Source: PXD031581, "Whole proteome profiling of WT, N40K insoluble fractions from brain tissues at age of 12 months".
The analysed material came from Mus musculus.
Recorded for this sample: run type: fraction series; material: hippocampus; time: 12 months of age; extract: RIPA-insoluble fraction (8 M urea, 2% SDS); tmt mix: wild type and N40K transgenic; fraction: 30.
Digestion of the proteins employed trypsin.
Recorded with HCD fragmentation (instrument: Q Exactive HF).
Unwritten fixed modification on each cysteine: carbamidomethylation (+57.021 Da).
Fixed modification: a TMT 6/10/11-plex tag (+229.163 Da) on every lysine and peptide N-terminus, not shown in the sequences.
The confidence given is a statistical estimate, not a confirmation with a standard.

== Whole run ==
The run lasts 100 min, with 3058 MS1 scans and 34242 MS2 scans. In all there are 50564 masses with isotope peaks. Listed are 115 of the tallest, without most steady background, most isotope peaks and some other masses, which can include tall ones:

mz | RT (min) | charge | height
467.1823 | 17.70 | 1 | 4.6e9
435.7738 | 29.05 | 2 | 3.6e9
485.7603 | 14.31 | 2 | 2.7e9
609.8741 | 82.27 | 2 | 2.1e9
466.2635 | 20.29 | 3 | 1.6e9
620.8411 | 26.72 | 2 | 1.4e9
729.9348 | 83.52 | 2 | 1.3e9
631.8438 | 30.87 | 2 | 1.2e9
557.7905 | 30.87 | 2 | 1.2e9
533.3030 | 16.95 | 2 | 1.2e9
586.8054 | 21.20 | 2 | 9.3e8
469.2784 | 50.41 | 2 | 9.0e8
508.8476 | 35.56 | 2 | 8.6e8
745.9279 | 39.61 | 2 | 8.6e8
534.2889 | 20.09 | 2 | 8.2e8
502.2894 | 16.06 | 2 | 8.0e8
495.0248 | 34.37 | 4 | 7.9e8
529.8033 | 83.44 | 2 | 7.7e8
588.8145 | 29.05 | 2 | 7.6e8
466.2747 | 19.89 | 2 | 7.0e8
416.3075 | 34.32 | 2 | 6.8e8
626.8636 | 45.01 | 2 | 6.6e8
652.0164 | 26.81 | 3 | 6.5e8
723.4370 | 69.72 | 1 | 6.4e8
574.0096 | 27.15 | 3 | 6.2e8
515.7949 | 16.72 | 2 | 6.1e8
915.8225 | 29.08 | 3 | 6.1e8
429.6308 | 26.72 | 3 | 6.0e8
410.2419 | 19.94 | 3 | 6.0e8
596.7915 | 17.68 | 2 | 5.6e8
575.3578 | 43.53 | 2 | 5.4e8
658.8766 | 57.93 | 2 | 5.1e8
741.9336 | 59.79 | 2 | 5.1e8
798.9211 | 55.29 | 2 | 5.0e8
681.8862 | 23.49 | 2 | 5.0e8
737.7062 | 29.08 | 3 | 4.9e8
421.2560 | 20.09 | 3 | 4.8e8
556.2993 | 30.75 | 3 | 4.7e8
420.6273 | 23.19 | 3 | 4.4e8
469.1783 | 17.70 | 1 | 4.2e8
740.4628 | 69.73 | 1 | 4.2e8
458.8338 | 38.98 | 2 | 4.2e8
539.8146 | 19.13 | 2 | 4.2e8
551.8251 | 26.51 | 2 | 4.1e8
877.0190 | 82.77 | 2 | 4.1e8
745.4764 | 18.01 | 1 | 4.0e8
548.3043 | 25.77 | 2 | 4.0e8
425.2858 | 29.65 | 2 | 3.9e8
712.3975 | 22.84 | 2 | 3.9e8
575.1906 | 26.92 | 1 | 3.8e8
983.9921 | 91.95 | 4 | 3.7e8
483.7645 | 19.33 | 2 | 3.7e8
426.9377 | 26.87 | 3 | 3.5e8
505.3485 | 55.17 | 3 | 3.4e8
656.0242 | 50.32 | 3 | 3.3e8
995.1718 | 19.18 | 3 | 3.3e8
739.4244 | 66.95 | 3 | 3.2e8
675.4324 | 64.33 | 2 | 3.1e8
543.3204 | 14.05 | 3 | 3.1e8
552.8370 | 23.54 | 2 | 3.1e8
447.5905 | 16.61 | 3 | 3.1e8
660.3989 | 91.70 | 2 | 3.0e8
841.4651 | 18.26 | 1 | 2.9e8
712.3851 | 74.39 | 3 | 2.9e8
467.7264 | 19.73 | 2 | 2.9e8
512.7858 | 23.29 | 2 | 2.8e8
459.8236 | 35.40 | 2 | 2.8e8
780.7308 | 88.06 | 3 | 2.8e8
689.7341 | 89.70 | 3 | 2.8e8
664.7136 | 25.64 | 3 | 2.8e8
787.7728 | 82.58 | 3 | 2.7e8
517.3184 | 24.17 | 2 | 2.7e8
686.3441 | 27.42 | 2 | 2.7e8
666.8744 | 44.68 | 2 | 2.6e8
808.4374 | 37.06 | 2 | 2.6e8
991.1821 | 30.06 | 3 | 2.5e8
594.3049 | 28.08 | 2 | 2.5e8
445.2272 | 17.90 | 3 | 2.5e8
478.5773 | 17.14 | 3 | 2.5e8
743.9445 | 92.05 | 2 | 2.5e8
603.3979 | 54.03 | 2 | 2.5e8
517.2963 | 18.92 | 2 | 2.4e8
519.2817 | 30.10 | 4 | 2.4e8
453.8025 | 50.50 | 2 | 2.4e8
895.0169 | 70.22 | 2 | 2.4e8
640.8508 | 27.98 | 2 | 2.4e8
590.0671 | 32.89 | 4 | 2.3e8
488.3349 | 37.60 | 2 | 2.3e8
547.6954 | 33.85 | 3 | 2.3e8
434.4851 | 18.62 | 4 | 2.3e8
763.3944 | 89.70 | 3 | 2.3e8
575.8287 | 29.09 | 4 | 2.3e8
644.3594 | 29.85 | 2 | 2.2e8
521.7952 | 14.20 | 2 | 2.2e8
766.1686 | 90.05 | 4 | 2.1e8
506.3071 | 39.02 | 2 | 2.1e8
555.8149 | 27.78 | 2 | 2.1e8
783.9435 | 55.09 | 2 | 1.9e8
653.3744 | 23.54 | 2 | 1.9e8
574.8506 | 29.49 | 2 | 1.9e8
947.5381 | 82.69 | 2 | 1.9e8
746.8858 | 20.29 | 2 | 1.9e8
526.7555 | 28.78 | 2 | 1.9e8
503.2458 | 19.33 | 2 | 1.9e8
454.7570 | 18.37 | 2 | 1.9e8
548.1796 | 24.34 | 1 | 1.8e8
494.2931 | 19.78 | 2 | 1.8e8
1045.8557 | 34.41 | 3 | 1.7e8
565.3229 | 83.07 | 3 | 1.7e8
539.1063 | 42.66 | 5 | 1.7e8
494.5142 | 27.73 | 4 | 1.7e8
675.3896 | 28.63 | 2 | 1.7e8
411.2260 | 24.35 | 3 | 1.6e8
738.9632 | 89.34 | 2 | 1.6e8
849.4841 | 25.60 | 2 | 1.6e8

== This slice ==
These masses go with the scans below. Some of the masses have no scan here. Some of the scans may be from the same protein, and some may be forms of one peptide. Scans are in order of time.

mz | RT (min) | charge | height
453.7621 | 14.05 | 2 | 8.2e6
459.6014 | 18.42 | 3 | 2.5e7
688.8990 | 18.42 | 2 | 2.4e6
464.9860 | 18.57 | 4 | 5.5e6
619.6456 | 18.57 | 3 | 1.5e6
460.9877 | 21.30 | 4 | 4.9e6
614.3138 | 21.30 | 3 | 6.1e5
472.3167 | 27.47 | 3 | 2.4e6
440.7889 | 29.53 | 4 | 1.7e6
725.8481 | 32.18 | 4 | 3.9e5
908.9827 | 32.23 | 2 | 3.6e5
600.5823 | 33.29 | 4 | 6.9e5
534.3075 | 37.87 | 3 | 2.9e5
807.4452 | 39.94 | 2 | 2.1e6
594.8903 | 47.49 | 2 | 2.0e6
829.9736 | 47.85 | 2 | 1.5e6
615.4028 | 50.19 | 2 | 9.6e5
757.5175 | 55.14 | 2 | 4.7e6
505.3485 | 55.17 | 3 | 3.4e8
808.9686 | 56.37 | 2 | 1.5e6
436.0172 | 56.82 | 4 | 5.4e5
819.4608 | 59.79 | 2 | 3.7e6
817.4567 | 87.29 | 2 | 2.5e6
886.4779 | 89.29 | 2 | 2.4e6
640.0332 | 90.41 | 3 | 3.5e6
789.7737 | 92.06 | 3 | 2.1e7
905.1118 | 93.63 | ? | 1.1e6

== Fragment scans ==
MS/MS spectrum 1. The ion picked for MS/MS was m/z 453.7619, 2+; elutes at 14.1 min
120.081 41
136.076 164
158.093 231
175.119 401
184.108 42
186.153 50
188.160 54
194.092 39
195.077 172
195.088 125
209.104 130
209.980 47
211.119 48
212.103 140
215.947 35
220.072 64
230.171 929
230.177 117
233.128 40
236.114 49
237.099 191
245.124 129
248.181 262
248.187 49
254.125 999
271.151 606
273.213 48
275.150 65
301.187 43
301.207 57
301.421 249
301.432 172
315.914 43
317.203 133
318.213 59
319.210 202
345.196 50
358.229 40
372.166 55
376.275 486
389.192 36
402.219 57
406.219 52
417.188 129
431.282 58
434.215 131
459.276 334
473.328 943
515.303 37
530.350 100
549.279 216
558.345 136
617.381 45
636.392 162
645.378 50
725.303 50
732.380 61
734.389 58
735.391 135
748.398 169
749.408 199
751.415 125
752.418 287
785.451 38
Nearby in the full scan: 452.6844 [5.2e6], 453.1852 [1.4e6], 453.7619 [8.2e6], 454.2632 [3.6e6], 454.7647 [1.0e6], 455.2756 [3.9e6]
Annotation:
intact tag	230.171
y1	175.119
b3	459.276
y1-NH3	158.093
b4	558.345
y2-NH3	245.124
a4	530.350
y5 2+	275.150
a3	431.282
b1	301.207
b5	645.378
a1	273.213
a5	617.381
b2	358.229
Suggested sequence: AGTVSSR (confidence 85%)

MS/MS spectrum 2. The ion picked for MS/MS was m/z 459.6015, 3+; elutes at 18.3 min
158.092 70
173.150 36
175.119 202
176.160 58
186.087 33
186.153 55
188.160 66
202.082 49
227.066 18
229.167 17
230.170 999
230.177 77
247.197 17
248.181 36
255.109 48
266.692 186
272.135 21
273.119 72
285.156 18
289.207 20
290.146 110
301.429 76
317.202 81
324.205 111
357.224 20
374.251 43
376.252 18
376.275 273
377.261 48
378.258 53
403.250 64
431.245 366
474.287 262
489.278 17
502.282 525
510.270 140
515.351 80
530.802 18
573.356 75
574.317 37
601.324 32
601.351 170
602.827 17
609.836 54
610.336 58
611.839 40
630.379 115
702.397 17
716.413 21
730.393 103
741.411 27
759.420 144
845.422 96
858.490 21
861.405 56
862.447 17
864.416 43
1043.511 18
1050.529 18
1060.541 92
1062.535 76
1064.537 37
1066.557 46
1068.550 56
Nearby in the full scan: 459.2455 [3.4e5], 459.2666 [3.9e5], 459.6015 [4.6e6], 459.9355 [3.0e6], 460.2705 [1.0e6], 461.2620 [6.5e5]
Annotation:
intact tag	230.170
b3	502.282
b2	431.245
y1	376.275
a3	474.287
y2 2+	266.692
b4	601.351
y4-NH3	759.420
y3-NH3	630.379
y3 2+	324.205
b5	730.393
b6	845.422
b1	317.202
y2-NH3	515.351
a4	573.356
int(NA-CO)	158.092
a2	403.250
int(NA)	186.087
int(DR)	272.135
y5-NH3	858.490
a1	289.207
int(NAV)	285.156
y7 2+	530.802
a5	702.397
Suggested sequence: SNAVEDRK (confidence 99%)

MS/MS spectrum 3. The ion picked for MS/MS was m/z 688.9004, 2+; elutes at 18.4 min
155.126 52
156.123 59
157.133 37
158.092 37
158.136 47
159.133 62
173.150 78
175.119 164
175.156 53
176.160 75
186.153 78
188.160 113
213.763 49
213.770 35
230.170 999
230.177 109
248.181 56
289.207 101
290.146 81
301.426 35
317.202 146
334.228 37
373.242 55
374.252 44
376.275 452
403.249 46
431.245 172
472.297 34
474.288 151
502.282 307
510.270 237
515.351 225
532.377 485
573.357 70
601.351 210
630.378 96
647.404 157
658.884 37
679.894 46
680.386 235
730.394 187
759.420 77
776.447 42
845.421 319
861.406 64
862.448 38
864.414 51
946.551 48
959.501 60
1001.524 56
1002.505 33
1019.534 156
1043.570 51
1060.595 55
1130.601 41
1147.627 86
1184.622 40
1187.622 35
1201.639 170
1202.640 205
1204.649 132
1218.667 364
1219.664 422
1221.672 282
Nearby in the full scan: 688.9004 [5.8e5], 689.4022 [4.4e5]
Same neutral mass as scan 2, in a different charge state and at about the same time. Shared peaks include that scan's b1, b2, b3, b4, b5, b6 and y1.
Annotation:
intact tag	230.170
y2	532.377
y1	376.275
b6	845.421
b3	502.282
parent-NH3 2+	680.386
y2-NH3	515.351
b4	601.351
b5	730.394
b2	431.245
y3	647.404
a3	474.288
b1	317.202
a1	289.207
y3-NH3	630.378
y4-NH3	759.420
a4	573.357
b7	1001.524
y7	1060.595
y7-NH3	1043.570
y6	946.551
a2	403.249
parent-H2O 2+	679.894
y4	776.447
Suggested sequence: SNAVEDRK (confidence 99%)

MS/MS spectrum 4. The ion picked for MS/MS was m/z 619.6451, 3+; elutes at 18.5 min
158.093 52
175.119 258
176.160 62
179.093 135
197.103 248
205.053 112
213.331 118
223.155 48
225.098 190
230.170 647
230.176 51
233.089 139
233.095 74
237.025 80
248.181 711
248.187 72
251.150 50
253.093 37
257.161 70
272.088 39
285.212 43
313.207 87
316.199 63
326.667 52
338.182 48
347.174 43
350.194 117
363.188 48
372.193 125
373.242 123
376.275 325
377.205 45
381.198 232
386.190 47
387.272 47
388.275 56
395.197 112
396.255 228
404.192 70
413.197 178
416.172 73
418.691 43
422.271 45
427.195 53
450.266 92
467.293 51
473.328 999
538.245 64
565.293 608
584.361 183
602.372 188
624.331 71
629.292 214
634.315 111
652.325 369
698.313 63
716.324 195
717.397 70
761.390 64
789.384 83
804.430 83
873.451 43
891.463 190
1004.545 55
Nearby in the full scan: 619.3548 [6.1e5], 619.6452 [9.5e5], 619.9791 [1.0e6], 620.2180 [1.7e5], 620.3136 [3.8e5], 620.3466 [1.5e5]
Annotation:
y2	473.328
intact tag	230.170
b3-CH4SO	565.293
b4-CH4SO	652.325
y1	376.275
b3	629.292
b4	716.324
y6	891.463
y3	602.372
y3-H2O	584.361
y4-H2O 2+	350.194
b2-CH4SO	450.266
b5-CH4SO	789.384
y5	804.430
y4	717.397
b4-H2O	698.313
y7	1004.545
b5 2+	427.195
int(SHL)	338.182
b1	377.205
y6-H2O	873.451
Suggested sequence: M(+15.99)HDSHLSSDEPK (confidence 99%)

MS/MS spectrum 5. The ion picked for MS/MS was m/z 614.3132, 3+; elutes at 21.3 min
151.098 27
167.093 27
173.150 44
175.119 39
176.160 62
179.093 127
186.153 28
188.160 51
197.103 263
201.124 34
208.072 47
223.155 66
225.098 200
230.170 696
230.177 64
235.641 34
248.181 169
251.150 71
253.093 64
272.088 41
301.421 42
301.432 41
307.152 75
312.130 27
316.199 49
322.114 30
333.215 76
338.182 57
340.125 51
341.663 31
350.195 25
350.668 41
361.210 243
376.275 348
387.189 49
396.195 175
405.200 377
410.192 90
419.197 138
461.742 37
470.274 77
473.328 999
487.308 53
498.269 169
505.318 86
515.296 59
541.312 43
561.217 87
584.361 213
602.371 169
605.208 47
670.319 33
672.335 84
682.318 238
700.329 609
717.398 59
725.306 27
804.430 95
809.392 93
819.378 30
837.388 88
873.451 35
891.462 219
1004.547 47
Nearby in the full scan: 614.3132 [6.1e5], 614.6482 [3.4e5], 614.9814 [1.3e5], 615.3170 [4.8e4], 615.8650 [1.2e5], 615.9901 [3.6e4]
Compared with scan 4, the neutral mass is about 16.00 Da lighter. Shared peaks include that scan's y1, y2, y3, y4, y5, y6 and y7. Moved by the same mass, divided by the ion's charge: that scan's b1 to 361.210, b4 to 700.329, b5 2+ to 419.197.
Annotation:
y2	473.328
intact tag	230.170
b4	700.329
y1	376.275
int(SH-CO)	197.103
b1	361.210
b4-H2O	682.318
y6	891.462
y3-H2O	584.361
int(SH)	225.098
y3	602.371
b2	498.269
b5 2+	419.197
y5	804.430
a5	809.392
b5-H2O 2+	410.192
b5	837.388
y10 2+	672.335
a2	470.274
a1	333.215
b3 2+	307.152
int(HL)	251.150
int(HL-CO)	223.155
int(HD)	253.093
y4	717.398
int(SHL)	338.182
int(HDS)	340.125
y7	1004.547
b4 2+	350.668
y6-H2O	873.451
int(LS)	201.124
b4-H2O 2+	341.663
b5-H2O	819.378
int(HDS-H2O)	322.114
y4-H2O 2+	350.195
Suggested sequence: MHDSHLSSDEPK (confidence 99%)

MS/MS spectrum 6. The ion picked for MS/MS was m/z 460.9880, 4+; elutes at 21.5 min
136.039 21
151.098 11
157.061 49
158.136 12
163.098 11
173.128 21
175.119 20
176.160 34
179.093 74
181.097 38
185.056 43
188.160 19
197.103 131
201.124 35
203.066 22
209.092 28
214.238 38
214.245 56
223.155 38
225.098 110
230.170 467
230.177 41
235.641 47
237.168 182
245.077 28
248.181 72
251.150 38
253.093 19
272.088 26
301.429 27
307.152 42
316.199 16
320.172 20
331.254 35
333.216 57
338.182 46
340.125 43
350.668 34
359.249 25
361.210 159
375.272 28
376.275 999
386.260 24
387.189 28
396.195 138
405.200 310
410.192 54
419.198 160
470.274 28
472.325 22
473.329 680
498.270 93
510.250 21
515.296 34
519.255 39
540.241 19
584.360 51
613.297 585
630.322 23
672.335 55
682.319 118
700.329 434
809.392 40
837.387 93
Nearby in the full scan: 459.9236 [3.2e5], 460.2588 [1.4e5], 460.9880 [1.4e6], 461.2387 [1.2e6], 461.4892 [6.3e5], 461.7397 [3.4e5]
Same neutral mass as scan 5, in a different charge state and at about the same time. Recurring here: scan 5's b3 2+, b4, b4 2+, b5, b5 2+, y1, y2 and y10 2+.
Annotation:
y1	376.275
y2	473.329
b3	613.297
intact tag	230.170
b4	700.329
y2 2+	237.168
b5 2+	419.198
b1	361.210
int(SH-CO)	197.103
b4-H2O	682.319
int(SH)	225.098
b5	837.387
b2	498.270
a1	333.216
y10 2+	672.335
b5-H2O 2+	410.192
y3-H2O	584.360
int(SHL)	338.182
int(HDS)	340.125
int(DS-H2O)	185.056
b3 2+	307.152
a5	809.392
b7 2+	519.255
int(HL)	251.150
int(HL-CO)	223.155
int(LS)	201.124
b4 2+	350.668
a2	470.274
int(DE)	245.077
y1-NH3	359.249
int(DS)	203.066
int(LS-CO)	173.128
b7-H2O 2+	510.250
int(SHL-H2O)	320.172
int(HD)	253.093
Suggested sequence: MHDSHLSSDEPK (confidence 99%)

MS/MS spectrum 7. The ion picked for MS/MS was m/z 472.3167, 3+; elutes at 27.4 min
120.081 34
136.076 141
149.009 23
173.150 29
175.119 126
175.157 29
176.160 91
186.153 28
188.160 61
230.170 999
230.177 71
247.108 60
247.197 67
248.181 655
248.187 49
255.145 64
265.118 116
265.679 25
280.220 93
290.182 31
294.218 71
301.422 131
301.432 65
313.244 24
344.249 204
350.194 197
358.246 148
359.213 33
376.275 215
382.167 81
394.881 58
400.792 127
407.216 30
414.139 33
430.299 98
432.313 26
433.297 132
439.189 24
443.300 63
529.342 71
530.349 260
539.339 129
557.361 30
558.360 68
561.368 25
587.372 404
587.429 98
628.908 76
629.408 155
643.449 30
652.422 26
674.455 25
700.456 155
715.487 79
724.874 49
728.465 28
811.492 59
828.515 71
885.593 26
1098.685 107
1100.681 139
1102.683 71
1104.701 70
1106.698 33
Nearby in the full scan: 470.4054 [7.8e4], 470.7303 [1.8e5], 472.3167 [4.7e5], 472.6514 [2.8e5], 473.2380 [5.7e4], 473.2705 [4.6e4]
Annotation:
intact tag	230.170
y4	587.372
y3	530.349
y1	376.275
y5	700.456
b2 2+	358.246
y2	433.297
b1	587.429
b2	715.487
b1 2+	294.218
y6	828.515
b4 2+	443.300
y6-NH3	811.492
b4	885.593
y3 2+	265.679
Suggested sequence: KQLGPGK (confidence 99%)

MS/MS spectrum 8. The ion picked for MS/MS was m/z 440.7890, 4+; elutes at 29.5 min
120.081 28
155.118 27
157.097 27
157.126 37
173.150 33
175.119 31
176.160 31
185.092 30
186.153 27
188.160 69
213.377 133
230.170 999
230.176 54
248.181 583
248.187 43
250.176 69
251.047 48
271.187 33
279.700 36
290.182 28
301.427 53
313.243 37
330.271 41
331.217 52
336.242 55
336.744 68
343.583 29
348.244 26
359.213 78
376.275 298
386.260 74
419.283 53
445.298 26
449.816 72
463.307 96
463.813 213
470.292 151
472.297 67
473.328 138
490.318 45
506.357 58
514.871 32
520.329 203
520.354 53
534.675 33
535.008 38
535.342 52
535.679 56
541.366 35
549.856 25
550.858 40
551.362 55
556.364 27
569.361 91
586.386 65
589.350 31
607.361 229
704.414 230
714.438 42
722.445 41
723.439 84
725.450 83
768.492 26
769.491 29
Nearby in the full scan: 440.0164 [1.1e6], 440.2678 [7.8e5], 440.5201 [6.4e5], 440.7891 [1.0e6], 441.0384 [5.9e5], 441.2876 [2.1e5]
Annotation:
intact tag	230.170
y1	376.275
y5	704.414
y4	607.361
b4-NH3 2+	463.813
y3	520.329
b2-NH3	470.292
y2	463.307
b3-NH3	569.361
b3	586.386
b5-NH3 2+	520.354
b1	331.217
y4-H2O	589.350
y2-H2O	445.298
Suggested sequence: TRVKLPSGSK (confidence 99%)

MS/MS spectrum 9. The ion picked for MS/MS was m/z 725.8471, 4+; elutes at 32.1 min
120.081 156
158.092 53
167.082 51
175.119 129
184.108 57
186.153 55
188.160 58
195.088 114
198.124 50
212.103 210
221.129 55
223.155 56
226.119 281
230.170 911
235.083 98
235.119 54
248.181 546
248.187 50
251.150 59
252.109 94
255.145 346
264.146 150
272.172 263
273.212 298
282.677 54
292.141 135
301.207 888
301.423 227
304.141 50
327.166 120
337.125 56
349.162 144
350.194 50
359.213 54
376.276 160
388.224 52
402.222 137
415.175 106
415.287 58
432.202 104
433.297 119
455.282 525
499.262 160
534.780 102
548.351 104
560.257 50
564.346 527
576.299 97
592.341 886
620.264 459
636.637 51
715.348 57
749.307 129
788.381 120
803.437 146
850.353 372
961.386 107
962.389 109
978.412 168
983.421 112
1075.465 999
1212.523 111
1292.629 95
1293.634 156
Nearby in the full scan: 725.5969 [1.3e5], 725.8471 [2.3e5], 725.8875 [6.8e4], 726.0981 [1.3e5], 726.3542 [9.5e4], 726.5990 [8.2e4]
Annotation:
y9	1075.465
intact tag	230.170
b1	301.207
b4	592.341
a4	564.346
b3	455.282
y5	620.264
y7	850.353
y2-NH3	255.145
a1	273.212
int(PQ)	226.119
y2	272.172
int(PN)	212.103
y8	978.412
b8 2+	499.262
imm. F	120.081
b6	803.437
int(HPN)	349.162
b6 2+	402.222
int(PGH)	292.141
y1	175.119
y6	749.307
int(PQT)	327.166
int(GH)	195.088
y10	1212.523
y8-NH3 iso1	962.389
y8-NH3	961.386
y3-NH3	415.175
y3	432.202
b9 2+	534.780
b10-H2O 2+	576.299
int(NH)	252.109
int(LH)	251.150
int(PN-CO)	184.108
int(LH-CO)	223.155
int(HP)	235.119
y1-NH3	158.092
int(PQ-CO)	198.124
Suggested sequence: APGHPNHGATFEELHPQTEGMCPR with an M+1 precursor (confidence 99%)

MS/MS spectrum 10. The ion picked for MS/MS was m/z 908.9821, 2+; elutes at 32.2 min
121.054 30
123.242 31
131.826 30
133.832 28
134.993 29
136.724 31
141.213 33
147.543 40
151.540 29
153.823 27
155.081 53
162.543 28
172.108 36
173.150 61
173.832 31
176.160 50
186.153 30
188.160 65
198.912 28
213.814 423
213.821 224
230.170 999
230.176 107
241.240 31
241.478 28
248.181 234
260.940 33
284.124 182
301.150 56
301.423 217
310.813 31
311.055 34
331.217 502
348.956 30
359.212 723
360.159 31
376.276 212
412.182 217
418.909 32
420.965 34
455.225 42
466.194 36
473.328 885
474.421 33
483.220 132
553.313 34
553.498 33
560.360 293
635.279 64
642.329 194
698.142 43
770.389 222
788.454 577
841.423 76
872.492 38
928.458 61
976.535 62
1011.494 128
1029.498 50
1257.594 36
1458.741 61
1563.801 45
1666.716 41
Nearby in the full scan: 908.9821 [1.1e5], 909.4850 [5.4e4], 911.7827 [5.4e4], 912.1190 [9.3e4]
Annotation:
intact tag	230.170
y2	473.328
b1	359.212
y5	788.454
a1	331.217
y3	560.360
b5	770.389
int(PGEQ)	412.182
y1	376.276
b4	642.329
int(PGE)	284.124
int(PGEQA)	483.220
b8-H2O	1011.494
b6	841.423
y7	976.535
y12	1458.741
b7	928.458
int(PG)	155.081
b8	1029.498
b10	1257.594
Suggested sequence: EPGEQASTPMSPK (confidence 99%)

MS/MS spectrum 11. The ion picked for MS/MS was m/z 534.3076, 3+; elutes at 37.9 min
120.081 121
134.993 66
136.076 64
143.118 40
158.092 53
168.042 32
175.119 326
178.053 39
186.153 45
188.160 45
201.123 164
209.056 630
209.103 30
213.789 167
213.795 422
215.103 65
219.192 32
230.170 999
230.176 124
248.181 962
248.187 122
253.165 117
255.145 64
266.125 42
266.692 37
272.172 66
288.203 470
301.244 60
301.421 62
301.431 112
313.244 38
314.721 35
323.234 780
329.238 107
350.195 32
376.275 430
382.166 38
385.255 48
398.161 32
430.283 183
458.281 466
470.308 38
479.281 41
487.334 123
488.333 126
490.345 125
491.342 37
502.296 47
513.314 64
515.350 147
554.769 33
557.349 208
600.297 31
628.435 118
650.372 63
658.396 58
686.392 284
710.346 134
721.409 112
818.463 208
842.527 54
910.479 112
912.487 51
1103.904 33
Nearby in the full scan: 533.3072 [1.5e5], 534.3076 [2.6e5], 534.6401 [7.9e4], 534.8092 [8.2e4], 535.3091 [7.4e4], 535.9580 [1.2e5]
Annotation:
intact tag	230.170
b2	458.281
y1	175.119
b4	686.392
y7	818.463
b3	557.349
a2	430.283
y6	721.409
b1	329.238
y2	272.172
y2-NH3	255.145
y4	513.314
y5	650.372
a1	301.244
a4	658.396
y1-NH3	158.092
y3	385.255
Suggested sequence: VEVEPPAHQLPR (confidence 99%)

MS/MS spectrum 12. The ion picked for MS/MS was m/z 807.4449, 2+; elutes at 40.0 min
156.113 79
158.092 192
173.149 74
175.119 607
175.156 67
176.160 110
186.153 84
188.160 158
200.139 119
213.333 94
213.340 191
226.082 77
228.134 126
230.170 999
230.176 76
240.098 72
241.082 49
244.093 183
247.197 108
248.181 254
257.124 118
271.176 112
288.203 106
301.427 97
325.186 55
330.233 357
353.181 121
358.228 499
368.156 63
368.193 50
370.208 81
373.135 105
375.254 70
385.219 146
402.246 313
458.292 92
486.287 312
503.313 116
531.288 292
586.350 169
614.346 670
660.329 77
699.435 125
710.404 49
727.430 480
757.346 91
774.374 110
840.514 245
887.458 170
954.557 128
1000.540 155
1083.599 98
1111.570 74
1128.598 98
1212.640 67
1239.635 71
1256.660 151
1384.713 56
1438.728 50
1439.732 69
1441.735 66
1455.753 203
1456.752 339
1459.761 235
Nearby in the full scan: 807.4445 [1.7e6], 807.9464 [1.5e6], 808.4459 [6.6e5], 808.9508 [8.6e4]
Annotation:
intact tag	230.170
b3	614.346
y1	175.119
b1	358.228
b4	727.430
a1	330.233
y3	402.246
b2	486.287
y4	531.288
b5	840.514
y1-NH3	158.092
int(NE)	244.093
y7	887.458
a3	586.350
y8	1000.540
y10	1256.660
y3-NH3	385.219
b6	954.557
int(LN)	228.134
a4	699.435
int(LN-CO)	200.139
int(QQ)	257.124
y2-NH3	271.176
y6	774.374
y2	288.203
int(NEE)	373.135
y9	1128.598
b7	1083.599
a2	458.292
y6-NH3	757.346
int(QQL)	370.208
int(NE-H2O)	226.082
y5	660.329
y9-NH3	1111.570
y10-NH3	1239.635
b8	1212.640
b4-NH3	710.404
Suggested sequence: QQQLLNEENLR (confidence 99%)

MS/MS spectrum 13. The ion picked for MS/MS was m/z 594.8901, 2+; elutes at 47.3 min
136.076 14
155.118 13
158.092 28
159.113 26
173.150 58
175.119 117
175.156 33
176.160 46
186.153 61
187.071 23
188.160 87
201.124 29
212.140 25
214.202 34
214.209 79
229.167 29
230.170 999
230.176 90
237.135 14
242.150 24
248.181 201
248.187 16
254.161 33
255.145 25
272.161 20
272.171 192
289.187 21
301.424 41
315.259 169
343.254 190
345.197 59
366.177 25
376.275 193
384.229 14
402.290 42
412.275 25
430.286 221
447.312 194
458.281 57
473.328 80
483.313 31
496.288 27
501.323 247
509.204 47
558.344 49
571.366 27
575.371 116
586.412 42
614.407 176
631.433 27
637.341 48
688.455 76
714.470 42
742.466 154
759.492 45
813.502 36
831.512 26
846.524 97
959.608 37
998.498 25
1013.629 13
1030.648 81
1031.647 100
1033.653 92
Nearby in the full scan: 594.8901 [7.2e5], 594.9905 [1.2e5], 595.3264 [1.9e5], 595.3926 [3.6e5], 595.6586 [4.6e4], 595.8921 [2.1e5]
Annotation:
intact tag	230.170
b3	501.323
b2	430.286
y2	447.312
y1	376.275
b1	343.254
b4	614.407
a1	315.259
b5	742.466
y3	575.371
y6	846.524
a3	473.328
y4	688.455
y3-NH3	558.344
y5	759.492
a5	714.470
a4	586.412
a2	402.290
b6	813.502
b3-H2O	483.313
b2-H2O	412.275
int(LQ)	242.150
int(SAL)	272.161
Suggested sequence: LSALQAK (confidence 99%)

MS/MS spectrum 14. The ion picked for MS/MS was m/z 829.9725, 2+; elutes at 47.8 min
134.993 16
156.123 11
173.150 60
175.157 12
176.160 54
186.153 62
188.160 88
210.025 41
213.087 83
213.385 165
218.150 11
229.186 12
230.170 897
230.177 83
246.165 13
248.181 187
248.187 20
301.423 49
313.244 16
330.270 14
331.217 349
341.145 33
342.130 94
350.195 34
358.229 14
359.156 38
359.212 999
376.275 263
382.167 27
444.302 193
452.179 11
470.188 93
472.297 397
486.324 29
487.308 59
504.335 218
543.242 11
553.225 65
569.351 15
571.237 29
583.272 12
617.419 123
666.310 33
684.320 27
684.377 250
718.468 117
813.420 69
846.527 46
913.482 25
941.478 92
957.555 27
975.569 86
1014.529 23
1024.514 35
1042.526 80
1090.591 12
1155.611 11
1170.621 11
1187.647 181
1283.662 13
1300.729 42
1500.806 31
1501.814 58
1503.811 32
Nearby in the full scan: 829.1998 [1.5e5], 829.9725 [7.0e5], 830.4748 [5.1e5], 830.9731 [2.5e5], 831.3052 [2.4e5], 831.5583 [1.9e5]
Annotation:
b1	359.212
intact tag	230.170
b2	472.297
a1	331.217
y1	376.275
b4	684.377
y2	504.335
a2	444.302
y8	1187.647
y3	617.419
y4	718.468
int(PDE)	342.130
int(PDEQ)	470.188
b6	941.478
y6	975.569
int(PD)	213.087
b7	1042.526
b5	813.420
y2-NH3	487.308
y5	846.527
y9	1300.729
int(EQT)	359.156
b7-H2O	1024.514
int(EQT-H2O)	341.145
y2-H2O	486.324
int(PDEQT)	571.237
y6-H2O	957.555
int(PDEQTL)	684.320
a6	913.482
a7	1014.529
b3	569.351
b9	1283.662
y7	1090.591
y8-NH3	1170.621
b8	1155.611
Suggested sequence: ELPDEQTLQK (confidence 99%)

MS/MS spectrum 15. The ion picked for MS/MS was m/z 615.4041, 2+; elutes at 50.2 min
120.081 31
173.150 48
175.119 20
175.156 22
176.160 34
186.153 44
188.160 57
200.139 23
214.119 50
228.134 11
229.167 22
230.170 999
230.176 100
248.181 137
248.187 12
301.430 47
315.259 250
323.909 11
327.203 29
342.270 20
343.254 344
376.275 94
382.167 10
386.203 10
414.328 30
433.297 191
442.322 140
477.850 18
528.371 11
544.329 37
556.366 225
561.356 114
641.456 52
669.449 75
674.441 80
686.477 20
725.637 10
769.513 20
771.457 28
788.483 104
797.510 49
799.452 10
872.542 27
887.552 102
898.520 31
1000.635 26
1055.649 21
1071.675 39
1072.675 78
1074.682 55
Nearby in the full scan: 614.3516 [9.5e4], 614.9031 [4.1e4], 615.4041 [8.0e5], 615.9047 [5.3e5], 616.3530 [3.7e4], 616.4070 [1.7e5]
Annotation:
intact tag	230.170
b1	343.254
a1	315.259
b3	556.366
y2	433.297
b2	442.322
y3	561.356
y5	788.483
y6	887.552
y1	376.275
y4	674.441
b4	669.449
a4	641.456
int(VN)	214.119
b5	797.510
y3-NH3	544.329
a2	414.328
int(VNL)	327.203
y5-NH3	771.457
int(NL-CO)	200.139
a5	769.513
a3	528.371
int(NL)	228.134
Suggested sequence: IVNLQGK (confidence 99%)

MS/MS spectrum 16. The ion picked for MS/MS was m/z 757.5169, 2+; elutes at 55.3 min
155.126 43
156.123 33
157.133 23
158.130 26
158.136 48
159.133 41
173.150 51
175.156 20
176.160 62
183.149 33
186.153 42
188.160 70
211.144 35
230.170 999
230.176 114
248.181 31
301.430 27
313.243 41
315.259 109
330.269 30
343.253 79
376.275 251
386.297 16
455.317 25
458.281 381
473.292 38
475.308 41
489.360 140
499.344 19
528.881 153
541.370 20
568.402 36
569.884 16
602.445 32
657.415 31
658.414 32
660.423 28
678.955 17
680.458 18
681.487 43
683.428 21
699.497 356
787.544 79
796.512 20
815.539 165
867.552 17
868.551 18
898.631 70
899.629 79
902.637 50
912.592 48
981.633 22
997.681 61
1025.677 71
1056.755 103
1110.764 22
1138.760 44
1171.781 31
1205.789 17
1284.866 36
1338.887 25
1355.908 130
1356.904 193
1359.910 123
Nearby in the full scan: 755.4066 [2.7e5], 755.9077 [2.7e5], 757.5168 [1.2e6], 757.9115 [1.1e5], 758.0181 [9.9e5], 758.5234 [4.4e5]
Annotation:
intact tag	230.170
b2	458.281
y4	699.497
y1	376.275
b3	815.539
y5 2+	528.881
y2	489.360
a1	315.259
y5	1056.755
a3	787.544
b1	343.253
b5	1025.677
a5	997.681
b4	912.592
b6	1138.760
y4-H2O	681.487
int(DK)	473.292
int(KPI)	568.402
int(PI)	211.144
int(PI-CO)	183.149
y3	602.445
y6	1171.781
int(KP)	455.317
a6	1110.764
int(DKPI)	683.428
b6 2+	569.884
Suggested sequence: IDKPILK (confidence 99%)

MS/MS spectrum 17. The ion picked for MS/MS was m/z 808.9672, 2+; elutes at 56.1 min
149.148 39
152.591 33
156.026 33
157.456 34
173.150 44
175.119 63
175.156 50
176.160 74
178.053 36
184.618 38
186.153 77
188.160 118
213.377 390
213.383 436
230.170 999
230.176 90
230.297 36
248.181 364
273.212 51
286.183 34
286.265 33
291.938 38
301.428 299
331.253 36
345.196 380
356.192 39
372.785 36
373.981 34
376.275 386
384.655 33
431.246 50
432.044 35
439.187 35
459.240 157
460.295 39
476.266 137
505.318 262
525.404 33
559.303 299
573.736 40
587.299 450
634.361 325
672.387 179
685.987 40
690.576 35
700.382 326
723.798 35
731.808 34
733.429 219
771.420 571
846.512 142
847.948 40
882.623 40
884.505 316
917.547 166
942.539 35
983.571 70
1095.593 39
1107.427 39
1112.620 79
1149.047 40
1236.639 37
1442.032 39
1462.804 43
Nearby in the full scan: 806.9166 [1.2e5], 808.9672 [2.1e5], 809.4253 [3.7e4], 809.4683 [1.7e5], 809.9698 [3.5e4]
Annotation:
intact tag	230.170
b5	771.420
b3	587.299
y1	376.275
b1	345.196
b4	700.382
y3	634.361
b6	884.505
a3	559.303
y2	505.318
y4	733.429
a4	672.387
y6	917.547
b2	459.240
y5	846.512
b8	1112.620
b7	983.571
a2	431.246
b8-NH3	1095.593
int(NQL)	356.192
Suggested sequence: DNQLALVEEK (confidence 99%)

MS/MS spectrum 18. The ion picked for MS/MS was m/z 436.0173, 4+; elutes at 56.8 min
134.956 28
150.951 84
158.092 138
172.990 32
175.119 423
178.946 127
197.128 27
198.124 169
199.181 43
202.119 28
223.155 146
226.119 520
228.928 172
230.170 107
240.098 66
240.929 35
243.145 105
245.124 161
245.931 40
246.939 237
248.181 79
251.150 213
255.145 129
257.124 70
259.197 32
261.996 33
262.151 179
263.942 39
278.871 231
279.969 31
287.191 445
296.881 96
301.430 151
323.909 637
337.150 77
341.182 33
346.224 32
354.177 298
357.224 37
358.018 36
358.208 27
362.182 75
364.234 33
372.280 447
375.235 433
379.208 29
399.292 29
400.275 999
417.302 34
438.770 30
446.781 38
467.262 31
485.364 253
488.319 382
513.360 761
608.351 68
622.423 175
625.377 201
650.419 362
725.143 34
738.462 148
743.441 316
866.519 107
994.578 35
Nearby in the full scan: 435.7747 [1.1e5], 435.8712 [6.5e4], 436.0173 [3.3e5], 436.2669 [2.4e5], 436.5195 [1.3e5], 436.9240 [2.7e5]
Annotation:
b2	400.275
b3	513.360
int(PQ)	226.119
a2	372.280
b1	287.191
y3	375.235
y1	175.119
y4	488.319
b4	650.419
int(PQQ)	354.177
a3	485.364
int(LH)	251.150
y5	625.377
y2	262.151
a4	622.423
int(PQ-CO)	198.124
y2-NH3	245.124
y6	738.462
int(LH-CO)	223.155
y1-NH3	158.092
y7	866.519
intact tag	230.170
int(QQ)	257.124
y5-NH3	608.351
y3-H2O	357.224
y8	994.578
int(LLH)	364.234
a1	259.197
int(PQQL)	467.262
int(QLH)	379.208
y3-NH3	358.208
Suggested sequence: GLLHPQQLHLLSR (confidence 99%)

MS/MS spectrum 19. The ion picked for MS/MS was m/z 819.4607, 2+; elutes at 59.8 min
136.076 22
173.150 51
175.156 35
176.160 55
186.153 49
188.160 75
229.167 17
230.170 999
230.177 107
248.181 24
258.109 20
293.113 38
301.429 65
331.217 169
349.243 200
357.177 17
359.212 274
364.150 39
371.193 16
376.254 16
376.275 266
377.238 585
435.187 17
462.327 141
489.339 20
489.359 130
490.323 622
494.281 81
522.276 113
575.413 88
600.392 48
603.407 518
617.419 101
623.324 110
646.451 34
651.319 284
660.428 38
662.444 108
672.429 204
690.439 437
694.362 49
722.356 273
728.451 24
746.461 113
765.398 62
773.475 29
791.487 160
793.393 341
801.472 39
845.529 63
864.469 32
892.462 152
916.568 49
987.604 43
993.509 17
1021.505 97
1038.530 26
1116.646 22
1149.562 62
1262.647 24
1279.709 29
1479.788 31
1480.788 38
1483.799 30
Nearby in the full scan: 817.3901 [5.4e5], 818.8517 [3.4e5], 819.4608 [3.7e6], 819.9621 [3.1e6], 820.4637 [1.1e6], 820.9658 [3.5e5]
Annotation:
intact tag	230.170
b5	793.393
b3	651.319
b1	359.212
b4	722.356
y1	376.275
a1	331.217
b6	892.462
y2	489.359
b2	522.276
y4	746.461
a3	623.324
y3	617.419
b7	1021.505
a2	494.281
y5	845.529
a5	765.398
b8	1149.562
a4	694.362
y6	916.568
y3-NH3	600.392
y7	987.604
int(YEA)	364.150
a6	864.469
y9	1279.709
y4-H2O	728.451
b9	1262.647
y8	1116.646
imm. Y	136.076
int(YEAA)	435.187
a7	993.509
int(VEQ)	357.177
int(EQL)	371.193
Suggested sequence: EYEAAVEQLK (confidence 99%)

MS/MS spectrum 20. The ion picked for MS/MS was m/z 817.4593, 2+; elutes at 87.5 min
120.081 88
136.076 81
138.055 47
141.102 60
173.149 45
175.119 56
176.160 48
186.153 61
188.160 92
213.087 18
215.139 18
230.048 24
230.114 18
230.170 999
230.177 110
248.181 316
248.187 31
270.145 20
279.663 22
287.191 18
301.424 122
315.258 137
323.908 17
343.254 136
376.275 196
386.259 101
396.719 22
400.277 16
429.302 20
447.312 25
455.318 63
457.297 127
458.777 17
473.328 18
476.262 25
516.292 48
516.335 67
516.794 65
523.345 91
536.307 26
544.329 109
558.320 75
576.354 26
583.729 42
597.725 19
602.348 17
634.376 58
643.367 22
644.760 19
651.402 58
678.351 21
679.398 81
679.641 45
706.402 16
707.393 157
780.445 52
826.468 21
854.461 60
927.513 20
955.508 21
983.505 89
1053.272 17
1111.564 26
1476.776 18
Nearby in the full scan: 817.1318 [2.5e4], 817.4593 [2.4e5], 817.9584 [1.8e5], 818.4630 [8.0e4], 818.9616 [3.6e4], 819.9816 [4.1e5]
Annotation:
intact tag	230.170
y1	376.275
b4	707.393
a1	315.258
b1	343.254
b2	457.297
b3	544.329
y2	523.345
b6	983.505
imm. F	120.081
imm. Y	136.076
a4	679.398
a3	516.335
b5	854.461
y3	651.402
y3-NH3	634.376
y4	780.445
b7	1111.564
a5	826.468
a6	955.508
a2	429.302
y5	927.513
Suggested sequence: LNSYFEQFK (confidence 90%)

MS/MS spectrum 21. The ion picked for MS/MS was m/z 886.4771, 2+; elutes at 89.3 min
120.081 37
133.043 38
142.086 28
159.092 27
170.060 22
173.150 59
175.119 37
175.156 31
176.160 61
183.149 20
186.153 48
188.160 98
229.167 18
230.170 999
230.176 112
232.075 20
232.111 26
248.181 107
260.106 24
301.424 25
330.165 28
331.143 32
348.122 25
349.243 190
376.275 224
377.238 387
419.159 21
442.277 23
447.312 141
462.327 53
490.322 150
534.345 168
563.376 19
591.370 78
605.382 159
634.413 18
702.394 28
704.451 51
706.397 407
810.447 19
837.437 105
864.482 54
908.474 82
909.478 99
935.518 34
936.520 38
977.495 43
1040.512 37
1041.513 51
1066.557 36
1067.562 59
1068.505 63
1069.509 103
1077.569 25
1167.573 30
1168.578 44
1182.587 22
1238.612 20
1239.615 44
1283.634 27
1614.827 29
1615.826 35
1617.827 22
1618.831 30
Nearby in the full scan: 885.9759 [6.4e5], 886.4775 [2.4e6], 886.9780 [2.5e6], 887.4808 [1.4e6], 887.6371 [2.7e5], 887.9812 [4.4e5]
Annotation:
intact tag	230.170
b4	706.397
b1	377.238
y1	376.275
a1	349.243
y3	534.345
y4	605.382
b2	490.322
y2	447.312
b5	837.437
b6	908.474
b3	591.370
b7	1068.505
y6	864.482
a2	462.327
y5	704.451
y7 iso1	936.520
imm. C(cam)	133.043
a7	1040.512
imm. F	120.081
y8	1066.557
y7	935.518
int(ACV)	331.143
b8	1167.573
int(LTD)	330.165
int(CV-CO)	232.111
int(TDM)	348.122
int(CV)	260.106
int(TDMA)	419.159
int(AC)	232.075
b9	1238.612
a3	563.376
Suggested sequence: FLTDMACVASAK (confidence 99%)

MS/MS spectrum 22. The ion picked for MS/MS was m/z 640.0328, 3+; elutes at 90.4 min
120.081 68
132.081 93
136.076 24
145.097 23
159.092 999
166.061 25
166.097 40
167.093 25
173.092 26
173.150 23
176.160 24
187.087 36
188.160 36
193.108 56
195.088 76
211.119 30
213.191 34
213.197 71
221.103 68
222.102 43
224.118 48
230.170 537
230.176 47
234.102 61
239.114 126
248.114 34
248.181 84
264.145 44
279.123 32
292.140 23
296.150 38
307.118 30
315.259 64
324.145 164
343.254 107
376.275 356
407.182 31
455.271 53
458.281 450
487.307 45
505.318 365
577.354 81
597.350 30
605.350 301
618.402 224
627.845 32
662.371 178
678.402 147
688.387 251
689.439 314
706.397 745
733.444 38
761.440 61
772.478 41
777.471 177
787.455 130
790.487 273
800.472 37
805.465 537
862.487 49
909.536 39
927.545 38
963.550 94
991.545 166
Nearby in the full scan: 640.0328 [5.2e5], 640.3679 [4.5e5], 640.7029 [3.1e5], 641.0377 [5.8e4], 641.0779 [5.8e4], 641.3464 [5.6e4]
Annotation:
imm. W	159.092
b4	706.397
b5	805.465
intact tag	230.170
b2	458.281
y2	505.318
y1	376.275
y4	689.439
b3	605.350
y5	790.487
b4-H2O	688.387
y3	618.402
a5	777.471
b6	991.545
int(WH)	324.145
a4	678.402
b5-H2O	787.455
int(HT)	239.114
b1	343.254
a6	963.550
a3	577.354
imm. F	120.081
int(HT-H2O)	221.103
a1	315.259
y6-H2O 2+	455.271
y2-H2O	487.307
y5-H2O	772.478
y6-H2O	909.536
y6	927.545
int(WH-CO)	296.150
int(HT-CO)	211.119
int(TA)	173.092
int(TA-CO)	145.097
Suggested sequence: LDFTVWHTAIEK (confidence 99%)

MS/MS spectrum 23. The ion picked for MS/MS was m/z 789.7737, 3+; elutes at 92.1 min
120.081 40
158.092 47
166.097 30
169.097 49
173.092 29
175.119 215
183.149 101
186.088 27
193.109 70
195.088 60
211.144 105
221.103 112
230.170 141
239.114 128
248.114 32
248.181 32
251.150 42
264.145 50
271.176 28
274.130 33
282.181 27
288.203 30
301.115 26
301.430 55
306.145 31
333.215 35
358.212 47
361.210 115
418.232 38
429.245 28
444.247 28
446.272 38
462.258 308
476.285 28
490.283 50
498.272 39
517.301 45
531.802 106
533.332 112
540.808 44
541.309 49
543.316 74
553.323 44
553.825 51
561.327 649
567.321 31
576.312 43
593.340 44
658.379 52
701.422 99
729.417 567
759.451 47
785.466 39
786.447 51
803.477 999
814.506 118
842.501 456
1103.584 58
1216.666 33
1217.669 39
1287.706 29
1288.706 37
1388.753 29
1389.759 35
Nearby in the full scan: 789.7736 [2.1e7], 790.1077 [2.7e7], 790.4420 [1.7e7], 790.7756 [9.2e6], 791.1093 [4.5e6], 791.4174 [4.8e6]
Annotation:
y7	803.477
b3	561.327
b5	729.417
b6	842.501
b2	462.258
y1	175.119
intact tag	230.170
int(HT)	239.114
a6	814.506
b1	361.210
a3	533.332
int(HT-H2O)	221.103
b8-H2O 2+	531.802
int(PL)	211.144
int(PL-CO)	183.149
a5	701.422
b3-H2O	543.316
y10	1103.584
b4	658.379
y7-NH3	786.447
b7 2+	490.283
b8 2+ iso1	541.309
int(PA)	169.097
int(PLF)	358.212
y1-NH3	158.092
y5	593.340
b8 2+	540.808
y5-NH3	576.312
int(LH)	251.150
imm. F	120.081
y11 iso1	1217.669
y7-H2O	785.466
y4	446.272
y12 iso1	1288.706
a1	333.215
y13 iso1	1389.759
y11	1216.666
b9-H2O 2+	567.321
int(FGT)	306.145
y2	288.203
y13	1388.753
int(TA)	173.092
y12	1287.706
y2-NH3	271.176
y4-NH3	429.245
b2-H2O	444.247
int(NA)	186.088
int(PAL)	282.181
int(NAD)	301.115
Suggested sequence: MTVPALHTAINADPLFGTLR (confidence 99%)

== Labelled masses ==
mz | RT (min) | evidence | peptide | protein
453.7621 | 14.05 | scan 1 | AGTVSSR | Frmpd4
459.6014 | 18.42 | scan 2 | SNAVEDRK | Celf2
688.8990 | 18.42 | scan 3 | SNAVEDRK | Celf2
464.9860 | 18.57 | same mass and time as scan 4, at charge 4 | M(+15.99)HDSHLSSDEPK | Slc1a2
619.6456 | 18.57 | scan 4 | M(+15.99)HDSHLSSDEPK | Slc1a2
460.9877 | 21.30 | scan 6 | MHDSHLSSDEPK | Slc1a2
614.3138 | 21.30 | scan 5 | MHDSHLSSDEPK | Slc1a2
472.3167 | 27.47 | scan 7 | KQLGPGK | Slc1a2
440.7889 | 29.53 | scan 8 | TRVKLPSGSK | Rpl8
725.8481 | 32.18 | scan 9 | APGHPNHGATFEELHPQTEGMCPR with an M+1 precursor | Frmpd4
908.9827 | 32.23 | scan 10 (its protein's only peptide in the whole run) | EPGEQASTPMSPK | Htt (rests on one peptide)
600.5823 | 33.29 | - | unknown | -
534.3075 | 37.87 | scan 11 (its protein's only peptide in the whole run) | VEVEPPAHQLPR | Zcchc14 (rests on one peptide)
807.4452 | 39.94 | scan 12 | QQQLLNEENLR | Atad3a
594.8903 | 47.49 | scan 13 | LSALQAK | Frmpd4
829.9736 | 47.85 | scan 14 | ELPDEQTLQK | Arap2
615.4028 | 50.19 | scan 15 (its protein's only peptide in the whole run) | IVNLQGK | Map4k5 (rests on one peptide)
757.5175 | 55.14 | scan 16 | IDKPILK | Rpl8
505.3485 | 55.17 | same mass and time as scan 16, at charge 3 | IDKPILK | Rpl8
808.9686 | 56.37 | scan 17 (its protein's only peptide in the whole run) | DNQLALVEEK | Il33 (rests on one peptide)
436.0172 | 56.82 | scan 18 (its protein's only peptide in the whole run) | GLLHPQQLHLLSR | Zc3h14 (rests on one peptide)
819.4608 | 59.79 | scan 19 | EYEAAVEQLK | Atad3a
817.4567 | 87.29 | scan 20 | LNSYFEQFK | Inpp4a
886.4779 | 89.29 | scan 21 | FLTDMACVASAK | Frmpd4
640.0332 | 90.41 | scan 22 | LDFTVWHTAIEK | Arap2
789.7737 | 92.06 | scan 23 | MTVPALHTAINADPLFGTLR | Frmpd4
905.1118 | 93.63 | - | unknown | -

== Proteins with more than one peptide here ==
- Scans 1, 9, 13, 21 and 23: 5 peptides of FERM and PDZ domain-containing protein 4 (Frmpd4, A2AFR3). These scans cover residues 400-406, 1063-1069, 1148-1159 and 1263-1306 of its 1320 residues.
- Scans 4, 5, 6 and 7: 2 peptides of Excitatory amino acid transporter 2 (Slc1a2, P43006). These scans cover residues 18-29 and 151-157 of its 572 residues.
- Scans 8 and 16: 2 peptides of Large ribosomal subunit protein uL2 (Rpl8, P62918). These scans cover residues 146-155 and 175-181 of its 257 residues.
- Scans 12 and 19: 2 peptides of ATPase family AAA domain-containing protein 3A (Atad3a, Q925I1). These scans cover residues 94-103 and 146-156 of its 591 residues.
- Scans 14 and 22: 2 peptides of Arf-GAP with Rho-GAP domain, ANK repeat and PH domain-containing protein 2 (Arap2, E9QP44). These scans cover residues 1096-1107 and 1691-1700 of its 1703 residues.